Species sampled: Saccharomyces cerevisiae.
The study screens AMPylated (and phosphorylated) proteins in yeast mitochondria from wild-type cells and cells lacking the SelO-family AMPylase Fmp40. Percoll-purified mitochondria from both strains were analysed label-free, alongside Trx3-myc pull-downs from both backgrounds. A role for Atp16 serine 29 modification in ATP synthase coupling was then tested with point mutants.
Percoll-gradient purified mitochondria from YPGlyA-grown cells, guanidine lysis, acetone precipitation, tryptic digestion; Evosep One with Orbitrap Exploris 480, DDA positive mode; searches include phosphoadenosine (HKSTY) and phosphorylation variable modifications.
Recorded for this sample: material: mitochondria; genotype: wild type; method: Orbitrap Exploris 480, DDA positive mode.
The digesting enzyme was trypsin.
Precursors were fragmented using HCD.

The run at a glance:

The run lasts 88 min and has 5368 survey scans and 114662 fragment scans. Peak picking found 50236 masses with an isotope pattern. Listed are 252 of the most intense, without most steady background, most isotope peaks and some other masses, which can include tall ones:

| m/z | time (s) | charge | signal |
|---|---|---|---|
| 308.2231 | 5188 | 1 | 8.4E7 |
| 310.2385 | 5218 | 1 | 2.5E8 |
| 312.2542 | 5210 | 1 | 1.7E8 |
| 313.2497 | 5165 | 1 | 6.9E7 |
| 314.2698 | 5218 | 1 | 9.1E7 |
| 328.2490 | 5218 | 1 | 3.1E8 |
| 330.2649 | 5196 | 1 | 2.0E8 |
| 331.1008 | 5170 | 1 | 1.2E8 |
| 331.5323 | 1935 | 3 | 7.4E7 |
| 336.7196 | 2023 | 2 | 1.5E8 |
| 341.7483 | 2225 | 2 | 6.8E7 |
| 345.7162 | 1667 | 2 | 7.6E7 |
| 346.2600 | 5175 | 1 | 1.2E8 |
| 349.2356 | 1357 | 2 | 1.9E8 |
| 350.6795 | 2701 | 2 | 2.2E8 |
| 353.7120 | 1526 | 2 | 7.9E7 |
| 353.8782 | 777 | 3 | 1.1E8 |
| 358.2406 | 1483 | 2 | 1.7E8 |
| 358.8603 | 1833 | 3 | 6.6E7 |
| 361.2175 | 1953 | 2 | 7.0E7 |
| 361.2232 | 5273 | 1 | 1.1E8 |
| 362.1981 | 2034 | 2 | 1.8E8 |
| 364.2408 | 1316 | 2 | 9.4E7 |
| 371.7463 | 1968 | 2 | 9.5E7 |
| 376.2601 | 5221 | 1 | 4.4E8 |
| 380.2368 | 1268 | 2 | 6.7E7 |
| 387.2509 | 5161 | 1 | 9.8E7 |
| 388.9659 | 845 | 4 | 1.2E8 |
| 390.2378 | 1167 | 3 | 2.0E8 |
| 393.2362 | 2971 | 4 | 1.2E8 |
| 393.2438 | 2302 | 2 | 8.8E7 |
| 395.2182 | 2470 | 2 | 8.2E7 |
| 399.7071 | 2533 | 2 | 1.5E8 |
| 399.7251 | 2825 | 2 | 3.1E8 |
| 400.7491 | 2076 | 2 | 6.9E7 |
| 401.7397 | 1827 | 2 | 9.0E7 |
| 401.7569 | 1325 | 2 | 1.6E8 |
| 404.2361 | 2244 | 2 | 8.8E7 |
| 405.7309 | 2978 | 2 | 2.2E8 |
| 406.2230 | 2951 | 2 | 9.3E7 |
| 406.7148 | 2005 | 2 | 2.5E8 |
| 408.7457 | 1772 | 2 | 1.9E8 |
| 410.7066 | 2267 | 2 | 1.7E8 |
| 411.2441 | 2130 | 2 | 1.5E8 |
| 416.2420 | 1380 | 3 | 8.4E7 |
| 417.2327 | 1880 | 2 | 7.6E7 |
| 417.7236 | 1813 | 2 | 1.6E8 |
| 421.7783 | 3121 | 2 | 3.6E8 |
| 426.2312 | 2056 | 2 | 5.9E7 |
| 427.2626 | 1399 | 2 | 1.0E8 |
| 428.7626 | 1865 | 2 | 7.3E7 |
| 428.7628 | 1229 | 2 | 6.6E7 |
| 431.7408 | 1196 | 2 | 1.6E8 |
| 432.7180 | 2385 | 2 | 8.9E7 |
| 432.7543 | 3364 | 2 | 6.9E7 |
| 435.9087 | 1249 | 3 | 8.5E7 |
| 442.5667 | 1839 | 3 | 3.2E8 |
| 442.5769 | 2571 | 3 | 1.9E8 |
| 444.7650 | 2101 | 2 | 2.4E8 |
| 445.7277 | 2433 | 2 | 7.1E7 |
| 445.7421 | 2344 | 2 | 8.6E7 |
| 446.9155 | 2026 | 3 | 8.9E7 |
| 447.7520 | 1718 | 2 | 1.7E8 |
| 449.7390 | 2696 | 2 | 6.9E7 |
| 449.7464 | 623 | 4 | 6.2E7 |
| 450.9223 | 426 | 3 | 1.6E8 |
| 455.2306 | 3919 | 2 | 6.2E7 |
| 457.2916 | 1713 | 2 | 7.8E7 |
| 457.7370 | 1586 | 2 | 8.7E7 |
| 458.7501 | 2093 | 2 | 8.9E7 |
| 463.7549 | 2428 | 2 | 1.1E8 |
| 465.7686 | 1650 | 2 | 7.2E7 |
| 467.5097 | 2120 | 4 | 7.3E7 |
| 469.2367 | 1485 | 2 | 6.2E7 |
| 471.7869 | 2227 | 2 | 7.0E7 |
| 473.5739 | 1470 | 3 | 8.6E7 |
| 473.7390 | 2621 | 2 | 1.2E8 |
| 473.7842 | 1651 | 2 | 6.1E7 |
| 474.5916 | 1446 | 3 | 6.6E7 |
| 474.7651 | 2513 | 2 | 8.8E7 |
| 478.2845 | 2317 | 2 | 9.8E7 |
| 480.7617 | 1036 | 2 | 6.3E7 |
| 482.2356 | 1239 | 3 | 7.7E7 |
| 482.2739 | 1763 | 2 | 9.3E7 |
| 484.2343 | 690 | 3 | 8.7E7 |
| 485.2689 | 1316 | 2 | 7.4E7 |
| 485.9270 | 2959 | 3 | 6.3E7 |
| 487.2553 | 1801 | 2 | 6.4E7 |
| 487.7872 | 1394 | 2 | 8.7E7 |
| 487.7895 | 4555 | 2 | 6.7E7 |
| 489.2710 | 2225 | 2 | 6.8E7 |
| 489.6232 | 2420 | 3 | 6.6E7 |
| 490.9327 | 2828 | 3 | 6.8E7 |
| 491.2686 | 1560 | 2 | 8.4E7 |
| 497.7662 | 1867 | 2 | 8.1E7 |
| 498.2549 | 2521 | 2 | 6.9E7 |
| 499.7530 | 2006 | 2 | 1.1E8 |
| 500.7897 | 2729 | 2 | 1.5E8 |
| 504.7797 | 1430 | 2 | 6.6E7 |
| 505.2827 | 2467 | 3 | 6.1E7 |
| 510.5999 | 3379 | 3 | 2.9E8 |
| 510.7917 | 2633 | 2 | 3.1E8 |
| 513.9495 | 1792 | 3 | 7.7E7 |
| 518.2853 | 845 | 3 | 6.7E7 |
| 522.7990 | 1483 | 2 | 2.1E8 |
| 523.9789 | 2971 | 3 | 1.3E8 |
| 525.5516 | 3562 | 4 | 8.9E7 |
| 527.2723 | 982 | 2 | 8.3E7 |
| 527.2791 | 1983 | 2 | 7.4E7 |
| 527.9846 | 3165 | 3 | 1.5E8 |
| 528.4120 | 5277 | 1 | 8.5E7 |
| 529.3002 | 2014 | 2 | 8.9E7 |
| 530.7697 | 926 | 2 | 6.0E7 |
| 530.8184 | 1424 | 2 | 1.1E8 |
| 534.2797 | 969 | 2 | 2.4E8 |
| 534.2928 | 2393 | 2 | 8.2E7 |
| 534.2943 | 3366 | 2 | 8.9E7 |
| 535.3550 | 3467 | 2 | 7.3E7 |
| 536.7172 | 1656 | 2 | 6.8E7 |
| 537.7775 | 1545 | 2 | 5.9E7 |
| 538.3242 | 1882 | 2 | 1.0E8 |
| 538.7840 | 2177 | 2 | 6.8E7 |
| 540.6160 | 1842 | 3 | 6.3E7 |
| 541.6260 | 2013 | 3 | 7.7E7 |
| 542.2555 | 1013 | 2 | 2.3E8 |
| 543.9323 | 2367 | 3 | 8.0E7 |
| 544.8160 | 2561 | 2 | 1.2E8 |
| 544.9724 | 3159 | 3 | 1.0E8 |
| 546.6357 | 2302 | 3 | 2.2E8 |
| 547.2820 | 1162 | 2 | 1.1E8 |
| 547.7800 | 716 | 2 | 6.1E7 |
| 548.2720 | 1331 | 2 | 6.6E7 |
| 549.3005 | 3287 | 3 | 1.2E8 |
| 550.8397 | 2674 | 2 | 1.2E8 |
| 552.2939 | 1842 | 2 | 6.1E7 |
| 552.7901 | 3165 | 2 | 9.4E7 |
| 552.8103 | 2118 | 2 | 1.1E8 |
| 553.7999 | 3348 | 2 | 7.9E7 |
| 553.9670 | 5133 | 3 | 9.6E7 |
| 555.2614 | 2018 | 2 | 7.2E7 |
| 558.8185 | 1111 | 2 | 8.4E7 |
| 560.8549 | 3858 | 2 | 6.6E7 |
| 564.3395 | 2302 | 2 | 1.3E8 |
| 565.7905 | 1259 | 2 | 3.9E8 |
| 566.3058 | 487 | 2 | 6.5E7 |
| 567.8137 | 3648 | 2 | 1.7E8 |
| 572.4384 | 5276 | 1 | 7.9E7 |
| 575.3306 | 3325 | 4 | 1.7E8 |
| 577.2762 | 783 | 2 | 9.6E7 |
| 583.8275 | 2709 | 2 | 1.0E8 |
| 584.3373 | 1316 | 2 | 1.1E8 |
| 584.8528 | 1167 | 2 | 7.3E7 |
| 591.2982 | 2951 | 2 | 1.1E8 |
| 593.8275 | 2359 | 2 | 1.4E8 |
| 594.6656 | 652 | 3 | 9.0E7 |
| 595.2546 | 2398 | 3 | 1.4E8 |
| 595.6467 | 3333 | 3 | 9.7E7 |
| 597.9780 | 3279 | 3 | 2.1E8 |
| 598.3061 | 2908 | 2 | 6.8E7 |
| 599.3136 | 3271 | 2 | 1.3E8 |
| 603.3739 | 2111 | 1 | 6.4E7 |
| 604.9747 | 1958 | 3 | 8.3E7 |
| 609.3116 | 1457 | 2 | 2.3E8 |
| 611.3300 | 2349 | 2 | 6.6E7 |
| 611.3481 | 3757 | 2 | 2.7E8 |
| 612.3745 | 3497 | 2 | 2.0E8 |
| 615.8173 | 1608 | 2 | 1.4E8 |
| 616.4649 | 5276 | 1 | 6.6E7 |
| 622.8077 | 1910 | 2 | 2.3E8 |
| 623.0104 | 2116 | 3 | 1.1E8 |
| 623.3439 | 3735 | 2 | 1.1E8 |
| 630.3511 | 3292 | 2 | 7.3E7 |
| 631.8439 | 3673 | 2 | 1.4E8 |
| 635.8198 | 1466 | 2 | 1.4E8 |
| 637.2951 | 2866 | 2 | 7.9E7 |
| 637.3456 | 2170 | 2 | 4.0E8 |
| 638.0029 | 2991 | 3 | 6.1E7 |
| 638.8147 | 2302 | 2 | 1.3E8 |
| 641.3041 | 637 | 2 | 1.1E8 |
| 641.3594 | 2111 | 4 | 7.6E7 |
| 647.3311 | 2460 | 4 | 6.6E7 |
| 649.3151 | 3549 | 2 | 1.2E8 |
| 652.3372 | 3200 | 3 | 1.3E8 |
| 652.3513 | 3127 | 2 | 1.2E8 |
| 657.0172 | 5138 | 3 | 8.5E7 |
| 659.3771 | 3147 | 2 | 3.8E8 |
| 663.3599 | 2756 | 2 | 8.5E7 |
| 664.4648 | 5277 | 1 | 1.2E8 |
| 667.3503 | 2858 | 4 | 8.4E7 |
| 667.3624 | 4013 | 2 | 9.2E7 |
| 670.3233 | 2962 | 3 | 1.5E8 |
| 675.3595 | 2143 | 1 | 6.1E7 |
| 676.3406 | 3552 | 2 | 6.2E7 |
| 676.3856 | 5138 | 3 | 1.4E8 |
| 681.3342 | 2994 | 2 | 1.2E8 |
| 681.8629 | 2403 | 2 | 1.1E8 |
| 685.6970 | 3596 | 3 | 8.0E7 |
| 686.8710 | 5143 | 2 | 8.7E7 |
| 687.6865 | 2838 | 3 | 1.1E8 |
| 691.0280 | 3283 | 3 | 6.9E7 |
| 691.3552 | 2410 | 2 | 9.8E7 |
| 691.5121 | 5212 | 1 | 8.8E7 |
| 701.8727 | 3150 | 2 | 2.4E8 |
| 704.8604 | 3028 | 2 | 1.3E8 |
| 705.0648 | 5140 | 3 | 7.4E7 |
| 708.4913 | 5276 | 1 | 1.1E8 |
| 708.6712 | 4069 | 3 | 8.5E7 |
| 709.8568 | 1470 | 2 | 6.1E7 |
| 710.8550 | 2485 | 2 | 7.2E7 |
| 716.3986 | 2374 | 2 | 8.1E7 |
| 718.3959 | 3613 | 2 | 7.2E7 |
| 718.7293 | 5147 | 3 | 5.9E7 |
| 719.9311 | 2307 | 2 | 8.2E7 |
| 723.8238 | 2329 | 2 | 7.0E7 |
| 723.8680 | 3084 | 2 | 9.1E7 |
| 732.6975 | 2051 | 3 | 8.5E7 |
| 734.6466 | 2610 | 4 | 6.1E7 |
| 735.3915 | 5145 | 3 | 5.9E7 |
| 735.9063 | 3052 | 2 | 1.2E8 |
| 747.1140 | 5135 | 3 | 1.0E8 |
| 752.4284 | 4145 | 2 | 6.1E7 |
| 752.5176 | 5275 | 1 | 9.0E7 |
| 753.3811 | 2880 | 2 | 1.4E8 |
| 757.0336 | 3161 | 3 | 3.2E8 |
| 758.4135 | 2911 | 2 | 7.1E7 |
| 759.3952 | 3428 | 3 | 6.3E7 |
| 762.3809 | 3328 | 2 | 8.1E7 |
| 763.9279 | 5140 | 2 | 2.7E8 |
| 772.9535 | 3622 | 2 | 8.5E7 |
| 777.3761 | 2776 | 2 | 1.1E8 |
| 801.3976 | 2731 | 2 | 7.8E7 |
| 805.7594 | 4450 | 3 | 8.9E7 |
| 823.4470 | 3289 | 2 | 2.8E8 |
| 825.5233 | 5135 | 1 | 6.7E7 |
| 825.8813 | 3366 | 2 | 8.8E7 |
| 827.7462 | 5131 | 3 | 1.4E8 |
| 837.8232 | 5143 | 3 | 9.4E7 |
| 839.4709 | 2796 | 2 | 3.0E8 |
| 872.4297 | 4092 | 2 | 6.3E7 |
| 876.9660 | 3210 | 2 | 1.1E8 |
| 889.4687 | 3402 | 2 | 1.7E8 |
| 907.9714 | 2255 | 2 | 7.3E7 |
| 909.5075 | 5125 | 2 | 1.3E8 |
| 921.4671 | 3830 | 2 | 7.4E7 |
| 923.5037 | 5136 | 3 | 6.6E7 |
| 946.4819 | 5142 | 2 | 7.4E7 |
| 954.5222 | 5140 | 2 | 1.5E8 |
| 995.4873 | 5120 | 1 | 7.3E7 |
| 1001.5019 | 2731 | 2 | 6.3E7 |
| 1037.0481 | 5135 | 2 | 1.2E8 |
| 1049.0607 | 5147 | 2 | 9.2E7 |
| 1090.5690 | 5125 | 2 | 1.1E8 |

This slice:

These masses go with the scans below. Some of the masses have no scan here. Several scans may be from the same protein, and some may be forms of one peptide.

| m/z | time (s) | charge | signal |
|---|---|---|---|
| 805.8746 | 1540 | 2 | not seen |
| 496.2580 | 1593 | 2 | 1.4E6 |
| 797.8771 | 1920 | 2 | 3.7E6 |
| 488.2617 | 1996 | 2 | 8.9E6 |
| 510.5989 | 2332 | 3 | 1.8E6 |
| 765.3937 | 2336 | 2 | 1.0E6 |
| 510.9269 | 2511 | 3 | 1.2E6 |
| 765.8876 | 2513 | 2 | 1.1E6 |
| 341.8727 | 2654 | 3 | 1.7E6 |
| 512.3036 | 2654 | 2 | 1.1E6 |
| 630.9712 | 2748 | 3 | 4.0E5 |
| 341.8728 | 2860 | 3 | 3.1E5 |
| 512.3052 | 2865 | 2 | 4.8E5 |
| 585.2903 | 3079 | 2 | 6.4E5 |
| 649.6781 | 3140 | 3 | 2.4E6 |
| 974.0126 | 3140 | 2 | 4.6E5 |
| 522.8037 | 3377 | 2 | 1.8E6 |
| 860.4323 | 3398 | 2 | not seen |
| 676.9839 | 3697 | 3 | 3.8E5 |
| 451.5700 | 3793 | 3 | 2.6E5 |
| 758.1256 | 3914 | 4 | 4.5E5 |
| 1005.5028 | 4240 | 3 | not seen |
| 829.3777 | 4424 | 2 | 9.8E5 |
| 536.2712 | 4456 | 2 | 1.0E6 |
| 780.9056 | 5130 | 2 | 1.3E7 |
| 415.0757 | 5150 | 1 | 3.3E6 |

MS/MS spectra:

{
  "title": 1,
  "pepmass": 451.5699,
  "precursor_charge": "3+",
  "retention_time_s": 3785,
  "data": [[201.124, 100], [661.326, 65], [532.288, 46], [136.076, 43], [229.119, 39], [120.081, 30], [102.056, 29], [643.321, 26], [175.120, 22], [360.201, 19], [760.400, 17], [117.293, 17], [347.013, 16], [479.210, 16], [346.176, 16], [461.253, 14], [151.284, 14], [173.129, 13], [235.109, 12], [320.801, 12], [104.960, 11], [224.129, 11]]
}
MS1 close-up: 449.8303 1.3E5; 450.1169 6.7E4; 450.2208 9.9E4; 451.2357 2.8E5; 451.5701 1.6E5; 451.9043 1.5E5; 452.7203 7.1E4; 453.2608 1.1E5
Interpreted peaks:
m/z 175.120: y1
m/z 360.201: y3
m/z 461.253: y4
m/z 532.288: y5
m/z 661.326: y6
m/z 760.400: y7
m/z 229.119: b2
m/z 643.321: y6-H2O
m/z 201.124: a2
m/z 102.056: imm(E)
m/z 136.076: imm(Y)
Best candidate: DLYSLVEATNAR via the M+1 peak
Conf.: near certain, 99%
From: D-2-hydroxyglutarate--pyruvate transhydrogenase DLD2 (DLD2, P46681)

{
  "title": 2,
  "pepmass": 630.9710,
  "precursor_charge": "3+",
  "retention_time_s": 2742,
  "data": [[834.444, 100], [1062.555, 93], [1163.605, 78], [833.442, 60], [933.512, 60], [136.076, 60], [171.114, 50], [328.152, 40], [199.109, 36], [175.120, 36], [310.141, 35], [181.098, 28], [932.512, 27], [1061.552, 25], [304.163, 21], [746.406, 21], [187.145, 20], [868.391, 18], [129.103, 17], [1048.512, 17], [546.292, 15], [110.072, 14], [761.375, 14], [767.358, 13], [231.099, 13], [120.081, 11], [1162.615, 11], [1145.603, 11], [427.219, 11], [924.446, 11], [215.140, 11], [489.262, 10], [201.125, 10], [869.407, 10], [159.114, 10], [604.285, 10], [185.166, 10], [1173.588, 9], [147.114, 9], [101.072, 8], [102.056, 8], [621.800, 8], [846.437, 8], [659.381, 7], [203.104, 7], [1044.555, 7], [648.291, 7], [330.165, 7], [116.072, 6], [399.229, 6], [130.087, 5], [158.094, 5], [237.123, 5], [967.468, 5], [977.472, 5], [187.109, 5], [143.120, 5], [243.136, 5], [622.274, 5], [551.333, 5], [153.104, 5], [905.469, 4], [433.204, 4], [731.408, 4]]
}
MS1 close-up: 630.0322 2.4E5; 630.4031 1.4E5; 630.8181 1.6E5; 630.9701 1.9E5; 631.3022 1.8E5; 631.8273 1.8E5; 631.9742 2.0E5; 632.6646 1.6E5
Interpreted peaks:
m/z 175.120: y1
m/z 489.262: y3
m/z 604.285: y4
m/z 767.358: y5
m/z 868.391: y6
m/z 967.468: y7
m/z 648.291: b6
m/z 761.375: b7
m/z 924.446: b8
m/z 158.094: y1-NH3
m/z 101.072: imm(Q)
m/z 136.076: imm(Y)
Best candidate: KTTDSDLYVTYDQWR
Conf.: near certain, 99%
From: Truncated non-functional calcium-binding mitochondrial carrier SAL1-1 (SAL1, D6W196)

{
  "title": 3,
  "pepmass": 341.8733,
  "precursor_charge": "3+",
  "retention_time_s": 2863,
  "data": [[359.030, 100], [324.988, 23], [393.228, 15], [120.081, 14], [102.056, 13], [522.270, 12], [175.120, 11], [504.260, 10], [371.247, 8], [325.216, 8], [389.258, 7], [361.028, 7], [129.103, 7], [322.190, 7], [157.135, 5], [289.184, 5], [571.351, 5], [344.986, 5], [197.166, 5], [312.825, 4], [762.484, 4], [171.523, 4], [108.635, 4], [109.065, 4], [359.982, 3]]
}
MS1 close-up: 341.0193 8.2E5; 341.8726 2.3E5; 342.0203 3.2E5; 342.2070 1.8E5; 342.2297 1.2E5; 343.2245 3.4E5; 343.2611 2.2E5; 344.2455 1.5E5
Interpreted peaks:
m/z 175.120: y1
m/z 322.190: y2
m/z 393.228: y3
m/z 522.270: y4
m/z 389.258: b3
m/z 504.260: y4-H2O
m/z 371.247: b3-H2O
m/z 102.056: imm(E)
m/z 120.081: imm(F)
Best candidate: KFLIEAFR
Conf.: near certain, 99%
From: Small ribosomal subunit protein mS26 (PET123, P17558)

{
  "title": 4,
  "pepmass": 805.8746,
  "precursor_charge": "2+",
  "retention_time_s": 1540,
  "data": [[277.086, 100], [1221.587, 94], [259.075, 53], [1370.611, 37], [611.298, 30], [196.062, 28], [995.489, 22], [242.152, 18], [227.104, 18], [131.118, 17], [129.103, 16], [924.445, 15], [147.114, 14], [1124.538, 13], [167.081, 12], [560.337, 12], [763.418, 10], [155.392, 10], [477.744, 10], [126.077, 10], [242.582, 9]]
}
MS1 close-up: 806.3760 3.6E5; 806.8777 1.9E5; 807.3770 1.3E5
Interpreted peaks:
m/z 147.114: y1
m/z 924.445: y9
m/z 995.489: y10
m/z 1124.538: y11
m/z 1221.587: y12
m/z 611.298: y12^2
m/z 277.086: b2
m/z 129.103: y1-H2O
m/z 259.075: b2-H2O
m/z 227.104: internal PE
Best candidate: EM(+15.99)IPEASQAN(+0.98)GGVYK
Conf.: very likely, 85%
From: D-2-hydroxyglutarate--pyruvate transhydrogenase DLD2 (DLD2, P46681)

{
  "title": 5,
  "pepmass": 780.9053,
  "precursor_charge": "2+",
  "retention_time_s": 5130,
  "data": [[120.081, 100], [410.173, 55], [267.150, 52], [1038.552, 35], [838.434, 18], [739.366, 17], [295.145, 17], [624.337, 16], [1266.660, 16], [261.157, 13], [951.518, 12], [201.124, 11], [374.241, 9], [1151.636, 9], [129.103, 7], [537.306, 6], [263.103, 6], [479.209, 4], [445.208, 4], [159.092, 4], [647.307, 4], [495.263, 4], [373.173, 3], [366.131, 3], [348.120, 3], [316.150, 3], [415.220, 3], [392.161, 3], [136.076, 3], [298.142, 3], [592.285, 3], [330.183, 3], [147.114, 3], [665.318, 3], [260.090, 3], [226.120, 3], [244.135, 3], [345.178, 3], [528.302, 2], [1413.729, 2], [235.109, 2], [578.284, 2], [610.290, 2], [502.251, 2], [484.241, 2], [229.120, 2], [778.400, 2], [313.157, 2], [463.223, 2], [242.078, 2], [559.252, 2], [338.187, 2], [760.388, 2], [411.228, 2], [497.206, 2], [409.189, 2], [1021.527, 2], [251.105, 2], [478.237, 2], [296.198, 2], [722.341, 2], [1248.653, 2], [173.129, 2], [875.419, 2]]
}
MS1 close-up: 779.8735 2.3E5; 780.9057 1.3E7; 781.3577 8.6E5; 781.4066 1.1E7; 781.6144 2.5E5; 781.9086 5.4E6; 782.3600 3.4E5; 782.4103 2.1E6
Interpreted peaks:
m/z 147.114: y1
m/z 261.157: y2
m/z 374.241: y3
m/z 537.306: y4
m/z 624.337: y5
m/z 739.366: y6
m/z 838.434: y7
m/z 951.518: y8
m/z 1038.552: y9
m/z 1151.636: y10
m/z 1266.660: y11
m/z 1413.729: y12
m/z 295.145: b2
m/z 410.173: b3
m/z 610.290: b5
m/z 129.103: y1-H2O
m/z 722.341: y6-NH3
m/z 1021.527: y9-NH3
m/z 1248.653: y11-H2O
m/z 392.161: b3-H2O
m/z 592.285: b5-H2O
m/z 267.150: a2
m/z 173.129: internal IS-CO
m/z 201.124: internal IS
m/z 229.120: internal DI
m/z 235.109: internal FD-CO
m/z 251.105: internal SY
m/z 263.103: internal FD
m/z 298.142: internal DIS-H2O
m/z 316.150: internal DIS
m/z 348.120: internal DSY-H2O
m/z 366.131: internal DSY
m/z 415.220: internal SLVD
m/z 463.223: internal FDIS
m/z 120.081: imm(F)
m/z 136.076: imm(Y)
Best candidate: FFDISLVDSYLNK
Conf.: near certain, 99%
From: Small ribosomal subunit protein mS26 (PET123, P17558)

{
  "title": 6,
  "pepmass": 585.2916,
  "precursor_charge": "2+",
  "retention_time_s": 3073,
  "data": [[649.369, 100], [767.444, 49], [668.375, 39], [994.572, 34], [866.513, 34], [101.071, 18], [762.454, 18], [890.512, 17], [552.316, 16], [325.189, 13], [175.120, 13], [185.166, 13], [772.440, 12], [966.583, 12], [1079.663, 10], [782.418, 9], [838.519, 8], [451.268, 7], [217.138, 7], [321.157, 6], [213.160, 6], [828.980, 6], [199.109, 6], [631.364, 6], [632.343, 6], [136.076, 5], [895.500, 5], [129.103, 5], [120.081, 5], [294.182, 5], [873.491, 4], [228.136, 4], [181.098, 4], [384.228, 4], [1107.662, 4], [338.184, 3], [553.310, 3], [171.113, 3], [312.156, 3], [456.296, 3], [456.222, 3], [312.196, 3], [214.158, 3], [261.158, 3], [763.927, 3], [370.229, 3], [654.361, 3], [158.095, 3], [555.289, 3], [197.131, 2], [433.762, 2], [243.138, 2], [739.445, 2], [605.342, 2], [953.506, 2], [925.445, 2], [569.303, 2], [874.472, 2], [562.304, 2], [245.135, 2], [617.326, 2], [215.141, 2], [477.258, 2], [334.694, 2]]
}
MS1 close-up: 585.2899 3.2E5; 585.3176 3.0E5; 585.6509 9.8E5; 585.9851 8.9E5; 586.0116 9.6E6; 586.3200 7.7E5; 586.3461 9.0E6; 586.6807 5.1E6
Interpreted peaks:
m/z 261.158: y2
m/z 925.445: y8
m/z 245.135: b2
m/z 129.103: y1-H2O
m/z 217.138: a2
m/z 120.081: imm(F)
Best candidate: MLFTAMDVNK
Conf.: toss-up, 60%
From: Truncated non-functional calcium-binding mitochondrial carrier SAL1-1 (SAL1, D6W196), if the peptide is right

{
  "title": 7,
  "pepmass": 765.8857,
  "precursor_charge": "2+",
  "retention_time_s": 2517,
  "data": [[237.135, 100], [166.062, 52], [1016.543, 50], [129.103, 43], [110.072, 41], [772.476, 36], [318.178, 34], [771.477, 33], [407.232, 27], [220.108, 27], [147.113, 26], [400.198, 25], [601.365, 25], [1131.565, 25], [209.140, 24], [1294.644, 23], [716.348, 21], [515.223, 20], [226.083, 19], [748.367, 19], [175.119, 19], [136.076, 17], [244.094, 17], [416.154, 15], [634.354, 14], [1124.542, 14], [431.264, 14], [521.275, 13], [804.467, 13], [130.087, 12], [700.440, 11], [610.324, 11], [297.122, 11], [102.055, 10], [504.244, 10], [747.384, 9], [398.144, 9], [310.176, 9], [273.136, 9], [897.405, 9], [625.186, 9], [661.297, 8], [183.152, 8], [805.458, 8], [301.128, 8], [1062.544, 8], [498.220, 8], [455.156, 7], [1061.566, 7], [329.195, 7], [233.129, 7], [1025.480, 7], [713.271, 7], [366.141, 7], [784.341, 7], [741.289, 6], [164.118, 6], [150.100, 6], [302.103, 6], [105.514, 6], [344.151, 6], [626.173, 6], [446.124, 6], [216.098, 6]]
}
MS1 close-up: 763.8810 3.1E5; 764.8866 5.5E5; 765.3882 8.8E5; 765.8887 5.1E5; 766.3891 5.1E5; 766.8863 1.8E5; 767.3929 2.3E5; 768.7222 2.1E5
Interpreted peaks:
m/z 147.113: y1
m/z 310.176: y2
m/z 407.232: y3
m/z 521.275: y4
m/z 634.354: y5
m/z 804.467: y7
m/z 1016.543: y9
m/z 1131.565: y10
m/z 1294.644: y11
m/z 716.348: y12^2
m/z 237.135: b2
m/z 400.198: b3
m/z 515.223: b4
m/z 784.341: b7
m/z 897.405: b8
m/z 1124.542: b10
m/z 129.103: y1-H2O
m/z 130.087: y1-NH3
m/z 504.244: y4-NH3
m/z 209.140: a2
m/z 273.136: internal HY-CO
m/z 301.128: internal HY
m/z 610.324: internal PN(+0.98)GILN
m/z 110.072: imm(H)
m/z 136.076: imm(Y)
Best candidate: VHYDPN(+0.98)GILNPYK
Conf.: near certain, 98%
From: D-2-hydroxyglutarate--pyruvate transhydrogenase DLD2 (DLD2, P46681)

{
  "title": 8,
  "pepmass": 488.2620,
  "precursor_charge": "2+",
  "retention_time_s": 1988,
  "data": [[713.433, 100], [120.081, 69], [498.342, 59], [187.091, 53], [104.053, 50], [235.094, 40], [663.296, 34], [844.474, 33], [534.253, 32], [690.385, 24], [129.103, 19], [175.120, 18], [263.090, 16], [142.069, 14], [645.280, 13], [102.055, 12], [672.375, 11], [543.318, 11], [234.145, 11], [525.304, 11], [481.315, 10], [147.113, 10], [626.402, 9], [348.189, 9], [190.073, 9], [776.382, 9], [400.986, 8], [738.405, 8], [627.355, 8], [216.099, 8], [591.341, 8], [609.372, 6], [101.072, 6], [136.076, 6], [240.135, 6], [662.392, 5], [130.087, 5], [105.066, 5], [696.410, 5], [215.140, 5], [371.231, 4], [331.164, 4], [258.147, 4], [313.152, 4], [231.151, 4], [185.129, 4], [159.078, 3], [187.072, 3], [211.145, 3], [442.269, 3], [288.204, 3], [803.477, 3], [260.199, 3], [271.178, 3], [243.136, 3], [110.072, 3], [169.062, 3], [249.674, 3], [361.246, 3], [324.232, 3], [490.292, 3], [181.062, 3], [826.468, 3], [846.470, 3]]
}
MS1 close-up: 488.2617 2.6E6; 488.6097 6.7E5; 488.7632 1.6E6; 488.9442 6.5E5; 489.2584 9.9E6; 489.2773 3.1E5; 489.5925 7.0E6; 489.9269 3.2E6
Interpreted peaks:
m/z 175.120: y1
m/z 288.204: y2
m/z 498.342: y4
m/z 249.674: y4^2
m/z 626.402: y5
m/z 713.433: y6
m/z 844.474: y7
m/z 263.090: b2
m/z 271.178: y2-NH3
m/z 481.315: y4-NH3
m/z 609.372: y5-NH3
m/z 696.410: y6-NH3
m/z 826.468: y7-H2O
m/z 235.094: a2
m/z 211.145: internal PL
m/z 216.099: internal SQ
m/z 313.152: internal SQP
m/z 324.232: internal PLL
m/z 101.072: imm(Q)
m/z 104.053: imm(M)
Best candidate: MMSQPLLR
Conf.: near certain, 99%
From: Small ribosomal subunit protein mS26 (PET123, P17558)
Probable co-eluting peptide: KEIATFLEGENSK, charge 3, m/z 489.26; its peaks: y1 147.113, y2 234.145, b2 258.147, y3 348.189, b3 371.231, b4 442.269, y5 534.253, b5 543.318, y6 663.296, b6 690.385, y7 776.382

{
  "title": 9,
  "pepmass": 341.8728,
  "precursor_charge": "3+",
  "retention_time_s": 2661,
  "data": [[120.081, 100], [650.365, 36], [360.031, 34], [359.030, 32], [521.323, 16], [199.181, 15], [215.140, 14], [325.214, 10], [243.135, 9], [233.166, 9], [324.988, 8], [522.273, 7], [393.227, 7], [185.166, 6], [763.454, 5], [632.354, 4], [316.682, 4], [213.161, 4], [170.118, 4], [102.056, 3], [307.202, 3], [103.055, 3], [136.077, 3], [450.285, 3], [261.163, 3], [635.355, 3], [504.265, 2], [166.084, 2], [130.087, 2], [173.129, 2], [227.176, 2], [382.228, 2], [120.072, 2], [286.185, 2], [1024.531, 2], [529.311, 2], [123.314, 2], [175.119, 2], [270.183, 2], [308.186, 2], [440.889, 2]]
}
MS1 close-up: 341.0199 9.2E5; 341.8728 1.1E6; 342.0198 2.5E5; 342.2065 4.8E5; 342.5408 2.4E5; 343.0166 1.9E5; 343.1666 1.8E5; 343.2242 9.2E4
Interpreted peaks:
m/z 450.285: y3
m/z 521.323: y4
m/z 650.365: y5
m/z 763.454: y6
m/z 382.228: y6^2
m/z 261.163: b2
m/z 130.087: y1-NH3
m/z 286.185: y2-NH3
m/z 632.354: y5-H2O
m/z 316.682: y5-H2O^2
m/z 233.166: a2
m/z 199.181: internal LI-CO
m/z 215.140: internal IE-CO
m/z 227.176: internal LI
m/z 243.135: internal IE
m/z 102.056: imm(E)
m/z 120.081: imm(F)
Best candidate: FLIEAFRK
Conf.: near certain, 99%
From: Small ribosomal subunit protein mS26 (PET123, P17558)

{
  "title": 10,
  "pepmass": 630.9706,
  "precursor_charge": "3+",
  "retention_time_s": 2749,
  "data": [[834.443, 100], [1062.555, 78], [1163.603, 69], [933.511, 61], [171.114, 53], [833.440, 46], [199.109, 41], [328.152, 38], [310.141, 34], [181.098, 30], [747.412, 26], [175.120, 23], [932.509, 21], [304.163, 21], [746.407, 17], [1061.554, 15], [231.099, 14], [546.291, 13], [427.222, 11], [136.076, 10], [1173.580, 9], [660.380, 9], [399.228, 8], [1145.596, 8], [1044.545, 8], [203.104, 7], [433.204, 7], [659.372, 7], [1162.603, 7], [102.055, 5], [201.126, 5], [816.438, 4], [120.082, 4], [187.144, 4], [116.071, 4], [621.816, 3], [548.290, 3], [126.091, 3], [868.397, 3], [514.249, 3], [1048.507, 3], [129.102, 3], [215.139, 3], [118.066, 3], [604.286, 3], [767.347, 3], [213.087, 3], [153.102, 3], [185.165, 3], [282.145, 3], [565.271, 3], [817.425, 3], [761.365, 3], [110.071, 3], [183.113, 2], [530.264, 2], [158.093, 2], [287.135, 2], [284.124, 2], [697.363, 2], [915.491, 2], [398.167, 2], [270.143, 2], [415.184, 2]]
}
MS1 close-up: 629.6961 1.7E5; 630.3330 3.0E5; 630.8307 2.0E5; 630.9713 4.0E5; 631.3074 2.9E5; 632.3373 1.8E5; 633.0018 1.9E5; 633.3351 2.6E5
The same precursor as scan 2 and at about the same time. Recurring here: that scan's b7, y1, y4, y5 and y6.
Interpreted peaks:
m/z 175.120: y1
m/z 604.286: y4
m/z 767.347: y5
m/z 868.397: y6
m/z 761.365: b7
m/z 158.093: y1-NH3
m/z 136.076: imm(Y)
Best candidate: KTTDSDLYVTYDQWR
Conf.: very likely, 90%
From: Truncated non-functional calcium-binding mitochondrial carrier SAL1-1 (SAL1, D6W196)

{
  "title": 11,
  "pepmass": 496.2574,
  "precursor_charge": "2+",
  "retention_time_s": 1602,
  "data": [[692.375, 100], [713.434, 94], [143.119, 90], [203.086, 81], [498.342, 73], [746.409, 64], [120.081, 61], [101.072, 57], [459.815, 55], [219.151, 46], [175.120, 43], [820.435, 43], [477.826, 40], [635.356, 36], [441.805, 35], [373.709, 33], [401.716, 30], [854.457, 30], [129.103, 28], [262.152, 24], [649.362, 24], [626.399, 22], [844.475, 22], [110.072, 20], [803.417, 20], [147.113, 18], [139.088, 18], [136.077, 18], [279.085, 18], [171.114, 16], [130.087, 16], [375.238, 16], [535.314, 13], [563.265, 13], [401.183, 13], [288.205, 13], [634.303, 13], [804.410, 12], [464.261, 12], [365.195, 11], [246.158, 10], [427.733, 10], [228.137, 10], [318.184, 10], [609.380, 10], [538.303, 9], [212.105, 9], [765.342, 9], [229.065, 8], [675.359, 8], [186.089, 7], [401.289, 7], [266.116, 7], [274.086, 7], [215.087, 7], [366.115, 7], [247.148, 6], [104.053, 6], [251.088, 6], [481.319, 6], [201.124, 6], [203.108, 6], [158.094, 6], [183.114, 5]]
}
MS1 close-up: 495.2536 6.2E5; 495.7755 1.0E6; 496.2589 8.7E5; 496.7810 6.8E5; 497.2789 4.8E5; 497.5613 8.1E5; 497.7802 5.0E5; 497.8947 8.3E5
Against scan 8, the neutral mass is about 15.99 Da heavier. Shared peaks include that scan's y1, y2, y4, y5, y6 and y7. Moved by the same mass: that scan's b2 to 279.085.
Interpreted peaks:
m/z 175.120: y1
m/z 288.205: y2
m/z 401.289: y3
m/z 498.342: y4
m/z 626.399: y5
m/z 713.434: y6
m/z 844.475: y7
m/z 279.085: b2
m/z 366.115: b3
m/z 158.094: y1-NH3
m/z 481.319: y4-NH3
m/z 609.380: y5-NH3
m/z 215.087: b2-CH4SO
m/z 251.088: a2
m/z 464.261: prec-CH4SO^2
m/z 101.072: imm(Q)
m/z 104.053: imm(M)
Best candidate: M(+15.99)MSQPLLR
Conf.: very likely, 95%
From: Small ribosomal subunit protein mS26 (PET123, P17558)
Probable co-eluting peptide: GIQGPYISR, charge 2, m/z 495.77; its peaks: b2 171.114, y2 262.152, y3 375.238, y4 538.303, y5 635.356, y6 692.375, y7 820.435

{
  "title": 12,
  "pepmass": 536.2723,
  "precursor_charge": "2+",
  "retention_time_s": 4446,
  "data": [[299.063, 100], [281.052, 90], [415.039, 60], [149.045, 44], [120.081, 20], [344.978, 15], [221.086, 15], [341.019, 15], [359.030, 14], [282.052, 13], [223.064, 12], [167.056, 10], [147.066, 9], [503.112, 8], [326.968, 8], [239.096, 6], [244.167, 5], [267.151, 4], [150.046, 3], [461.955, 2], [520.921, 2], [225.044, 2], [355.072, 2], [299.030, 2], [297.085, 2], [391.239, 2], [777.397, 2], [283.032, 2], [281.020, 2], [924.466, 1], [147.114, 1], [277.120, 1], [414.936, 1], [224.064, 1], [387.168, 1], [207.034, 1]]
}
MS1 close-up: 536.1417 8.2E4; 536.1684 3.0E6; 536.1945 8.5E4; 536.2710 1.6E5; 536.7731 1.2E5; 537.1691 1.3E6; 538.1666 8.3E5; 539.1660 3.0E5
Interpreted peaks:
m/z 147.114: y1
m/z 244.167: y2
m/z 391.239: y3
m/z 777.397: y6
m/z 924.466: y7
m/z 267.151: a2
m/z 120.081: imm(F)
Best candidate: FFEWAFPK
Conf.: very likely, 90%
From: Truncated non-functional calcium-binding mitochondrial carrier SAL1-1 (SAL1, D6W196)

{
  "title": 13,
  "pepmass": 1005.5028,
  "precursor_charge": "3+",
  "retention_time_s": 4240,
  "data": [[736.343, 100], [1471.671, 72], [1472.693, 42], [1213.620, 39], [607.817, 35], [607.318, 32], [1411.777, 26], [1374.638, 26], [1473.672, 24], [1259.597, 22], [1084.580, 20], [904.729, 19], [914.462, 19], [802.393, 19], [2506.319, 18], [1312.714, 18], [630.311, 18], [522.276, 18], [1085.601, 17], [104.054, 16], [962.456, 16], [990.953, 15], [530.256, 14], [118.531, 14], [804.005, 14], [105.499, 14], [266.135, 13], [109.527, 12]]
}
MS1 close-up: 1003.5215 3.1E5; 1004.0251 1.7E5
Interpreted peaks:
m/z 530.256: y4
m/z 1259.597: y11
m/z 630.311: y11^2
m/z 1374.638: y12
m/z 1471.671: y13
m/z 736.343: y13^2
m/z 914.462: b9
m/z 1084.580: b11
m/z 1213.620: b12
m/z 607.318: b12^2
m/z 1312.714: b13
m/z 1411.777: b14
m/z 104.054: imm(M)
m/z 607.817: b12^2 M+1
Best candidate: YGSLHGSVLGLEVVMPN(+0.98)GQIVNSMHSMR via the M+1 peak
Conf.: very likely, 90%
From: D-2-hydroxyglutarate--pyruvate transhydrogenase DLD2 (DLD2, P46681)

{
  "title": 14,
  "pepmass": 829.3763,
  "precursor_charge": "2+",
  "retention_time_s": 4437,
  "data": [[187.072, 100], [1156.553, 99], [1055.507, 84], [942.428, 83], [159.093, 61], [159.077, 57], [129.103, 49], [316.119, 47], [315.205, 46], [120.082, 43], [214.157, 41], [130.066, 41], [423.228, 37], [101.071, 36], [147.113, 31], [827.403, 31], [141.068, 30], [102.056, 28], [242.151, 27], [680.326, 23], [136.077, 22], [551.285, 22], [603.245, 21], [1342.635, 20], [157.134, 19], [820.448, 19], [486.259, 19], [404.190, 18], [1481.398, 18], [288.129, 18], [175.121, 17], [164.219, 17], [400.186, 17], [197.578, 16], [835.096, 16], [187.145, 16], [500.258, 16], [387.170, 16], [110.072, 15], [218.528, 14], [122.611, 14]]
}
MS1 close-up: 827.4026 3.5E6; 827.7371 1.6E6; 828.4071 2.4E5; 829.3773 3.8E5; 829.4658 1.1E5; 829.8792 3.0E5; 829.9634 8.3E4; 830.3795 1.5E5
Interpreted peaks:
m/z 147.113: y1
m/z 423.228: y3
m/z 551.285: y4
m/z 680.326: y5
m/z 827.403: y6
m/z 942.428: y7
m/z 1055.507: y8
m/z 1156.553: y9
m/z 1342.635: y10
m/z 187.072: b2
m/z 316.119: b3
m/z 603.245: b5
m/z 129.103: y1-H2O
m/z 159.077: a2
m/z 101.071: imm(Q)
m/z 102.056: imm(E)
m/z 120.082: imm(F)
m/z 159.093: imm(W)
Best candidate: GEEWTIDFEQFEK
Conf.: near certain, 99%
From: Probable kynurenine--oxoglutarate transaminase BNA3 (BNA3, P47039)

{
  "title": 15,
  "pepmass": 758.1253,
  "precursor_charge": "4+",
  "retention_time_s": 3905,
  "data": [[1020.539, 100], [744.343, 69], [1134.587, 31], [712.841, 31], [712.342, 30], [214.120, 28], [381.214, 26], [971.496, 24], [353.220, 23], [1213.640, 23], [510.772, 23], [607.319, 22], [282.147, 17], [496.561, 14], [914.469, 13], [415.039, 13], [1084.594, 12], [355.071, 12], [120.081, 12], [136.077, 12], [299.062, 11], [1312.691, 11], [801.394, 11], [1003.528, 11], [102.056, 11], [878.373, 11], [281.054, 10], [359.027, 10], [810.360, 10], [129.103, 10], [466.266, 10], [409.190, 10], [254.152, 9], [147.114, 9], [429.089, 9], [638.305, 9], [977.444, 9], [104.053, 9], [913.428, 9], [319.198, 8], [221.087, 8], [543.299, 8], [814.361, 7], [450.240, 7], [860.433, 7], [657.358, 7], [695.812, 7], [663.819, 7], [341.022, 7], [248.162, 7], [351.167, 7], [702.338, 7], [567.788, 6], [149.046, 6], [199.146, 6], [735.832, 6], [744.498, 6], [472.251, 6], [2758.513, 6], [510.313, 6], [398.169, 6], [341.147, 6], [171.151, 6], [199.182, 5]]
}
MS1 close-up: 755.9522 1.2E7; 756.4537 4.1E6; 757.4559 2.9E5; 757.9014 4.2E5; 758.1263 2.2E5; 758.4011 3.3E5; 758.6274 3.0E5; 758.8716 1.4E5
Interpreted peaks:
m/z 409.190: y3
m/z 878.373: y7
m/z 977.444: y8
m/z 638.305: y11^2
m/z 695.812: y12^2
m/z 744.343: y13^2
m/z 496.561: y13^3
m/z 702.338: b7
m/z 801.394: b8
m/z 914.469: b9
m/z 971.496: b10
m/z 1084.594: b11
m/z 1213.640: b12
m/z 607.319: b12^2
m/z 1312.691: b13
m/z 663.819: y12-CH4SO^2
m/z 712.342: y13-CH4SO^2
m/z 735.832: y13-NH3^2
m/z 398.169: internal PN(+0.98)GQ
m/z 102.056: imm(E)
m/z 104.053: imm(M)
m/z 136.077: imm(Y)
m/z 712.841: y13-CH4SO^2 M+1
Best candidate: YGSLHGSVLGLEVVMPN(+0.98)GQIVNSMHSM(+15.99)R
Conf.: very likely, 90%
From: D-2-hydroxyglutarate--pyruvate transhydrogenase DLD2 (DLD2, P46681)

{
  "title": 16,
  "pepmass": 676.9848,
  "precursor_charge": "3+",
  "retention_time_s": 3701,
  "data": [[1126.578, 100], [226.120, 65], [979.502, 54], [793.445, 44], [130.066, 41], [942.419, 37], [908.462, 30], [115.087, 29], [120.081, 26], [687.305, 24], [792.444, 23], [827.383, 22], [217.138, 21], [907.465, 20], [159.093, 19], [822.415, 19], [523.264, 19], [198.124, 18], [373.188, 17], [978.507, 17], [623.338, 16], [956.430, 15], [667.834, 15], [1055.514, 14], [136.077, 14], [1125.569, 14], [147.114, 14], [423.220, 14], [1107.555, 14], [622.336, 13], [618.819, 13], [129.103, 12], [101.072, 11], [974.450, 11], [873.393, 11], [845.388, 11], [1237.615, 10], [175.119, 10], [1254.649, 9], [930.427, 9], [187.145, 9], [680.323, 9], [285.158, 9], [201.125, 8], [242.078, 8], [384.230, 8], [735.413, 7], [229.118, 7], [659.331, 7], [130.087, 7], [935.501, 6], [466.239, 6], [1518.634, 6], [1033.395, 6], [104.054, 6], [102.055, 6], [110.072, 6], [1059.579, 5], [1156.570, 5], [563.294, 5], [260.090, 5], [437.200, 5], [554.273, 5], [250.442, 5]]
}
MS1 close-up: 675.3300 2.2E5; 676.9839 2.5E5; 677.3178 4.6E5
Against scan 14, this peptide measures about 371.19 Da heavier. Shared peaks include scan 14's y1, y3, y5, y6, y7, y8 and y9. Moved by the same mass: that scan's b3 to 687.305 (b6 here), b5 to 974.450 (b8 here).
Interpreted peaks:
m/z 147.114: y1
m/z 423.220: y3
m/z 680.323: y5
m/z 827.383: y6
m/z 942.419: y7
m/z 1055.514: y8
m/z 1156.570: y9
m/z 687.305: b6
m/z 873.393: b7
m/z 437.200: b7^2
m/z 974.450: b8
m/z 129.103: y1-H2O
m/z 130.087: y1-NH3
m/z 130.066: y2-NH3^2
m/z 956.430: b8-H2O
m/z 845.388: a7
m/z 101.072: imm(Q)
m/z 102.055: imm(E)
m/z 120.081: imm(F)
m/z 159.093: imm(W)
Best candidate: NTRGEEWTIDFEQFEK
Conf.: near certain, 99%
From: Probable kynurenine--oxoglutarate transaminase BNA3 (BNA3, P47039)

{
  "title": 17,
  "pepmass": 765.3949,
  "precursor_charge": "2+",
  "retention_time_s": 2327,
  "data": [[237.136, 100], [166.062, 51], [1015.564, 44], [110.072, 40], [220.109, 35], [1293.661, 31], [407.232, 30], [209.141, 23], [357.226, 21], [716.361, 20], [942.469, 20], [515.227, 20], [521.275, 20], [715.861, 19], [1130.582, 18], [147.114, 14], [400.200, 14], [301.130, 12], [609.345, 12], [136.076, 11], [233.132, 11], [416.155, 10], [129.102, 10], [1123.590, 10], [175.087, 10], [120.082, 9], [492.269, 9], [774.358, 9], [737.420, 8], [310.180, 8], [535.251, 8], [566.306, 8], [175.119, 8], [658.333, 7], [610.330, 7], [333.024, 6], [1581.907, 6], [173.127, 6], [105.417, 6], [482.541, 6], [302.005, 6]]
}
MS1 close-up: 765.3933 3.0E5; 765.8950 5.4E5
Against scan 7, this peptide measures about 0.98 Da lighter. Recurring here: scan 7's b2, b3, b4, y1, y2, y3 and y4. Moved by the same mass, divided by the ion's charge: that scan's y9 to 1015.564, y10 to 1130.582, y11 to 1293.661, y12^2 to 715.861.
Interpreted peaks:
m/z 147.114: y1
m/z 310.180: y2
m/z 407.232: y3
m/z 521.275: y4
m/z 1015.564: y9
m/z 1130.582: y10
m/z 1293.661: y11
m/z 715.861: y12^2
m/z 237.136: b2
m/z 400.200: b3
m/z 515.227: b4
m/z 129.102: y1-H2O
m/z 209.141: a2
m/z 301.130: internal HY
m/z 110.072: imm(H)
m/z 136.076: imm(Y)
m/z 716.361: y12^2 M+1
Best candidate: VHYDPNGILNPYK
Conf.: near certain, 99%
From: D-2-hydroxyglutarate--pyruvate transhydrogenase DLD2 (DLD2, P46681)

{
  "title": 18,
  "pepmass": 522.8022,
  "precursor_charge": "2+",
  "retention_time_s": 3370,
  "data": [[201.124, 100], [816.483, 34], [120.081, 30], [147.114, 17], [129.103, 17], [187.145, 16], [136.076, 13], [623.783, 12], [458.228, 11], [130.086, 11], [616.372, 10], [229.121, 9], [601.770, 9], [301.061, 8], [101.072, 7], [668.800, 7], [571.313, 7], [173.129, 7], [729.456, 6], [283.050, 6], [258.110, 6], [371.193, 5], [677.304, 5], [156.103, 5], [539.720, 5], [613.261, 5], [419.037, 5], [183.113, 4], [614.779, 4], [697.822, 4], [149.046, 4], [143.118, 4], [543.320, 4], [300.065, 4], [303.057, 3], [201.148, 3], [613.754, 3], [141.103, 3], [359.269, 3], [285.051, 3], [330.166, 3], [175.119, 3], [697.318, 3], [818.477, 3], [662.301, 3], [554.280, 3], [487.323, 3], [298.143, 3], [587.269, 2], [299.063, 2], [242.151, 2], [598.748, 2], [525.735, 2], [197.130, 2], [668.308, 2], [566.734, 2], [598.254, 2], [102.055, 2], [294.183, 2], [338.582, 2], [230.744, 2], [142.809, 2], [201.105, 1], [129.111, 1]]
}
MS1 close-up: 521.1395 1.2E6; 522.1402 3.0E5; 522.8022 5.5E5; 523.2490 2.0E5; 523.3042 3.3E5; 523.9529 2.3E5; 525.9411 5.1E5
Interpreted peaks:
m/z 147.114: y1
m/z 359.269: y3
m/z 487.323: y4
m/z 616.372: y5
m/z 729.456: y6
m/z 816.483: y7
m/z 229.121: b2
m/z 129.103: y1-H2O
m/z 130.086: y1-NH3
m/z 298.143: b3-H2O
m/z 201.124: a2
m/z 242.151: internal QI
m/z 258.110: internal EQ
m/z 330.166: internal SLE
m/z 371.193: internal LEQ
m/z 458.228: internal SLEQ
m/z 101.072: imm(Q)
m/z 102.055: imm(E)
Best candidate: DISLEQIVK
Conf.: near certain, 99%
From: NGG1-interacting factor 3 (NIF3, P53081)

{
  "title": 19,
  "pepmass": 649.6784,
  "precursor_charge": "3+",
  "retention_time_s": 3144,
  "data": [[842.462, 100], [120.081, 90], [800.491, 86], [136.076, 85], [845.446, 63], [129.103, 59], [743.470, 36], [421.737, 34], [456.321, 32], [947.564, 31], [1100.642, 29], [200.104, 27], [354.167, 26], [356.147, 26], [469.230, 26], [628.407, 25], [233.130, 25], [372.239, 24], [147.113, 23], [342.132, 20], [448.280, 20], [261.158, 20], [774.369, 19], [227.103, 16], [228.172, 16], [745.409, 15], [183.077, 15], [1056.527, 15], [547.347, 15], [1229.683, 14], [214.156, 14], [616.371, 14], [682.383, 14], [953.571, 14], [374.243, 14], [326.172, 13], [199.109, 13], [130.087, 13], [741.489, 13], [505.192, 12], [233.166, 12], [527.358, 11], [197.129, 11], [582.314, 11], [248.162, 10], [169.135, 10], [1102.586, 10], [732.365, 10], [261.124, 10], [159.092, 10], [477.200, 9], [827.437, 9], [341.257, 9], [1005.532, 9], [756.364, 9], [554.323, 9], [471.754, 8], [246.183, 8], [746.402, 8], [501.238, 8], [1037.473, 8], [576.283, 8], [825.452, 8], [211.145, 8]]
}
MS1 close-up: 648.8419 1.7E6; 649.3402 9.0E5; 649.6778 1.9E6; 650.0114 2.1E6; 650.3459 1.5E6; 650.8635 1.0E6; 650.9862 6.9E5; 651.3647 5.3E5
Interpreted peaks:
m/z 147.113: y1
m/z 261.158: y2
m/z 374.243: y3
m/z 616.371: y5
m/z 745.409: y6
m/z 842.462: y7
m/z 421.737: y7^2
m/z 1005.532: y8
m/z 1102.586: y9
m/z 228.172: b2
m/z 341.257: b3
m/z 682.383: b6
m/z 845.446: b7
m/z 471.754: b8^2
m/z 129.103: y1-H2O
m/z 130.087: y1-NH3
m/z 211.145: b2-NH3
m/z 827.437: b7-H2O
m/z 342.132: internal PED
m/z 356.147: internal PEE
m/z 469.230: internal PEEI
m/z 582.314: internal PEEIL
m/z 136.076: imm(Y)
Best candidate: VKIPEDYPYPEEILNK
Conf.: near certain, 99%
From: Probable kynurenine--oxoglutarate transaminase BNA3 (BNA3, P47039)

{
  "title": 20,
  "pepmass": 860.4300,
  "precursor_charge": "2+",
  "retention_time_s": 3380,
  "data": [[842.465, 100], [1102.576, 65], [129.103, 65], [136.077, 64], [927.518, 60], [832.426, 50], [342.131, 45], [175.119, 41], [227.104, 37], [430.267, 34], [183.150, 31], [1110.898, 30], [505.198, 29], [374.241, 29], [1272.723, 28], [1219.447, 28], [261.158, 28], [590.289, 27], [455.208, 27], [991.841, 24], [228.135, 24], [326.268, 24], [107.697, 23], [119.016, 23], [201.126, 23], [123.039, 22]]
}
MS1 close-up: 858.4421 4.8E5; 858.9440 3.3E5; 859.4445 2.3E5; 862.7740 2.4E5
Relative to scan 19, the neutral mass is about 227.17 Da lighter. Shared peaks include scan 19's y2, y3, y7 and y9. Shifted by that mass: that scan's b6 to 455.208 (b4 here).
Interpreted peaks:
m/z 261.158: y2
m/z 374.241: y3
m/z 842.465: y7
m/z 1102.576: y9
m/z 455.208: b4
m/z 129.103: y1-H2O
m/z 183.150: a2
m/z 342.131: internal PED
m/z 505.198: internal PEDY
m/z 136.077: imm(Y)
Best candidate: IPEDYPYPEEILNK
Conf.: very likely, 90%
From: Probable kynurenine--oxoglutarate transaminase BNA3 (BNA3, P47039)

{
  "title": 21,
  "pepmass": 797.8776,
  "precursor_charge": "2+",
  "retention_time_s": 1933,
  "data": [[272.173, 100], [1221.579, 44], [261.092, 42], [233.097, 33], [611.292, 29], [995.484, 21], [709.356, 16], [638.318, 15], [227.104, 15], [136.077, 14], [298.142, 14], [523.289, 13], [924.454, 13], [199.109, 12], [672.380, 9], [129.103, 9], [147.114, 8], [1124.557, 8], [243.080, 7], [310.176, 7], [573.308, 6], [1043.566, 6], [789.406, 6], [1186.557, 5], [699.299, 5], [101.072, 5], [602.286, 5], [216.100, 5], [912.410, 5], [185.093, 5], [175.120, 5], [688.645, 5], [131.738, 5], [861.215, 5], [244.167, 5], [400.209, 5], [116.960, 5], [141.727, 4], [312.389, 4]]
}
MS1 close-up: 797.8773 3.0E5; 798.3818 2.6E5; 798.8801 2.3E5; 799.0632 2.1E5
Relative to scan 4, this peptide measures about 15.99 Da lighter. Recurring here: that scan's y1, y9, y10, y12 and y12^2. Moved by the same mass: scan 4's b2 to 261.092.
Interpreted peaks:
m/z 147.114: y1
m/z 310.176: y2
m/z 523.289: y5
m/z 638.318: y6
m/z 709.356: y7
m/z 924.454: y9
m/z 995.484: y10
m/z 1221.579: y12
m/z 611.292: y12^2
m/z 261.092: b2
m/z 129.103: y1-H2O
m/z 602.286: y12-H2O^2
m/z 243.080: b2-H2O
m/z 233.097: a2
m/z 199.109: internal PE-CO
m/z 216.100: internal SQ
m/z 227.104: internal PE
m/z 298.142: internal PEA
m/z 101.072: imm(Q)
m/z 136.077: imm(Y)
Best candidate: EMIPEASQAN(+0.98)GGVYK
Conf.: near certain, 99%
From: D-2-hydroxyglutarate--pyruvate transhydrogenase DLD2 (DLD2, P46681)

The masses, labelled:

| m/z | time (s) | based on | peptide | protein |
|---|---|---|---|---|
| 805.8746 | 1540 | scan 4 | EM(+15.99)IPEASQAN(+0.98)GGVYK | DLD2 |
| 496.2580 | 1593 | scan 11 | M(+15.99)MSQPLLR | PET123 |
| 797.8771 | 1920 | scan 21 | EMIPEASQAN(+0.98)GGVYK | DLD2 |
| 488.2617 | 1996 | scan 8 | MMSQPLLR | PET123 |
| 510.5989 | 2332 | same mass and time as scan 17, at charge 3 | VHYDPNGILNPYK | DLD2 |
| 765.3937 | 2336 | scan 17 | VHYDPNGILNPYK | DLD2 |
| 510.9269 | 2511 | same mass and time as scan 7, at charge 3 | VHYDPN(+0.98)GILNPYK | DLD2 |
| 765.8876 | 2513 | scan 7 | VHYDPN(+0.98)GILNPYK | DLD2 |
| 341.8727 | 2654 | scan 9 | FLIEAFRK | PET123 |
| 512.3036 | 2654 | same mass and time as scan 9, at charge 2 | FLIEAFRK | PET123 |
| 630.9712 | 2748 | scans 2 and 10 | KTTDSDLYVTYDQWR | SAL1 |
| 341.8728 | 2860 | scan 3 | KFLIEAFR | PET123 |
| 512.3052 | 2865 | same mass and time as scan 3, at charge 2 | KFLIEAFR | PET123 |
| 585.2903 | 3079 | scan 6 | MLFTAMDVNK (uncertain) | SAL1, if the peptide is right |
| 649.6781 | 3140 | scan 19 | VKIPEDYPYPEEILNK | BNA3 |
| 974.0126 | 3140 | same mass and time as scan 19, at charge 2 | VKIPEDYPYPEEILNK | BNA3 |
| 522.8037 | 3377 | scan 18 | DISLEQIVK | NIF3 |
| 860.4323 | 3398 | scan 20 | IPEDYPYPEEILNK | BNA3 |
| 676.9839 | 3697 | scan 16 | NTRGEEWTIDFEQFEK | BNA3 |
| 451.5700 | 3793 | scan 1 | DLYSLVEATNAR via the M+1 peak | DLD2 |
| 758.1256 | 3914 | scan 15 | YGSLHGSVLGLEVVMPN(+0.98)GQIVNSMHSM(+15.99)R | DLD2 |
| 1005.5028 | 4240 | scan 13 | YGSLHGSVLGLEVVMPN(+0.98)GQIVNSMHSMR via the M+1 peak | DLD2 |
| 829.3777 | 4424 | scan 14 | GEEWTIDFEQFEK | BNA3 |
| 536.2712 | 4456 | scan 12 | FFEWAFPK | SAL1 |
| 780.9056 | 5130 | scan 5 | FFDISLVDSYLNK | PET123 |
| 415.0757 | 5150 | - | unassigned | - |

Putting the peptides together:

- Scans 1, 4, 7, 13, 15, 17 and 21: 4 peptides of D-2-hydroxyglutarate--pyruvate transhydrogenase DLD2 (DLD2, P46681). These scans cover residues 218-245, 391-405, 414-425 and 516-528 of its 530 residues.
- Scans 2, 10 and 12: 2 peptides of Truncated non-functional calcium-binding mitochondrial carrier SAL1-1 (SAL1, D6W196). These scans cover residues 137-144 and 168-182 of its 494 residues. Scan 6 may belong here too.
- Scans 3, 5, 8, 9 and 11: 4 peptides of Small ribosomal subunit protein mS26 (PET123, P17558). These scans cover residues 105-113, 159-166 and 274-286 of its 318 residues.
- Scans 14, 16, 19 and 20: 4 peptides of Probable kynurenine--oxoglutarate transaminase BNA3 (BNA3, P47039). These scans cover residues 178-193 and 367-382 of its 444 residues.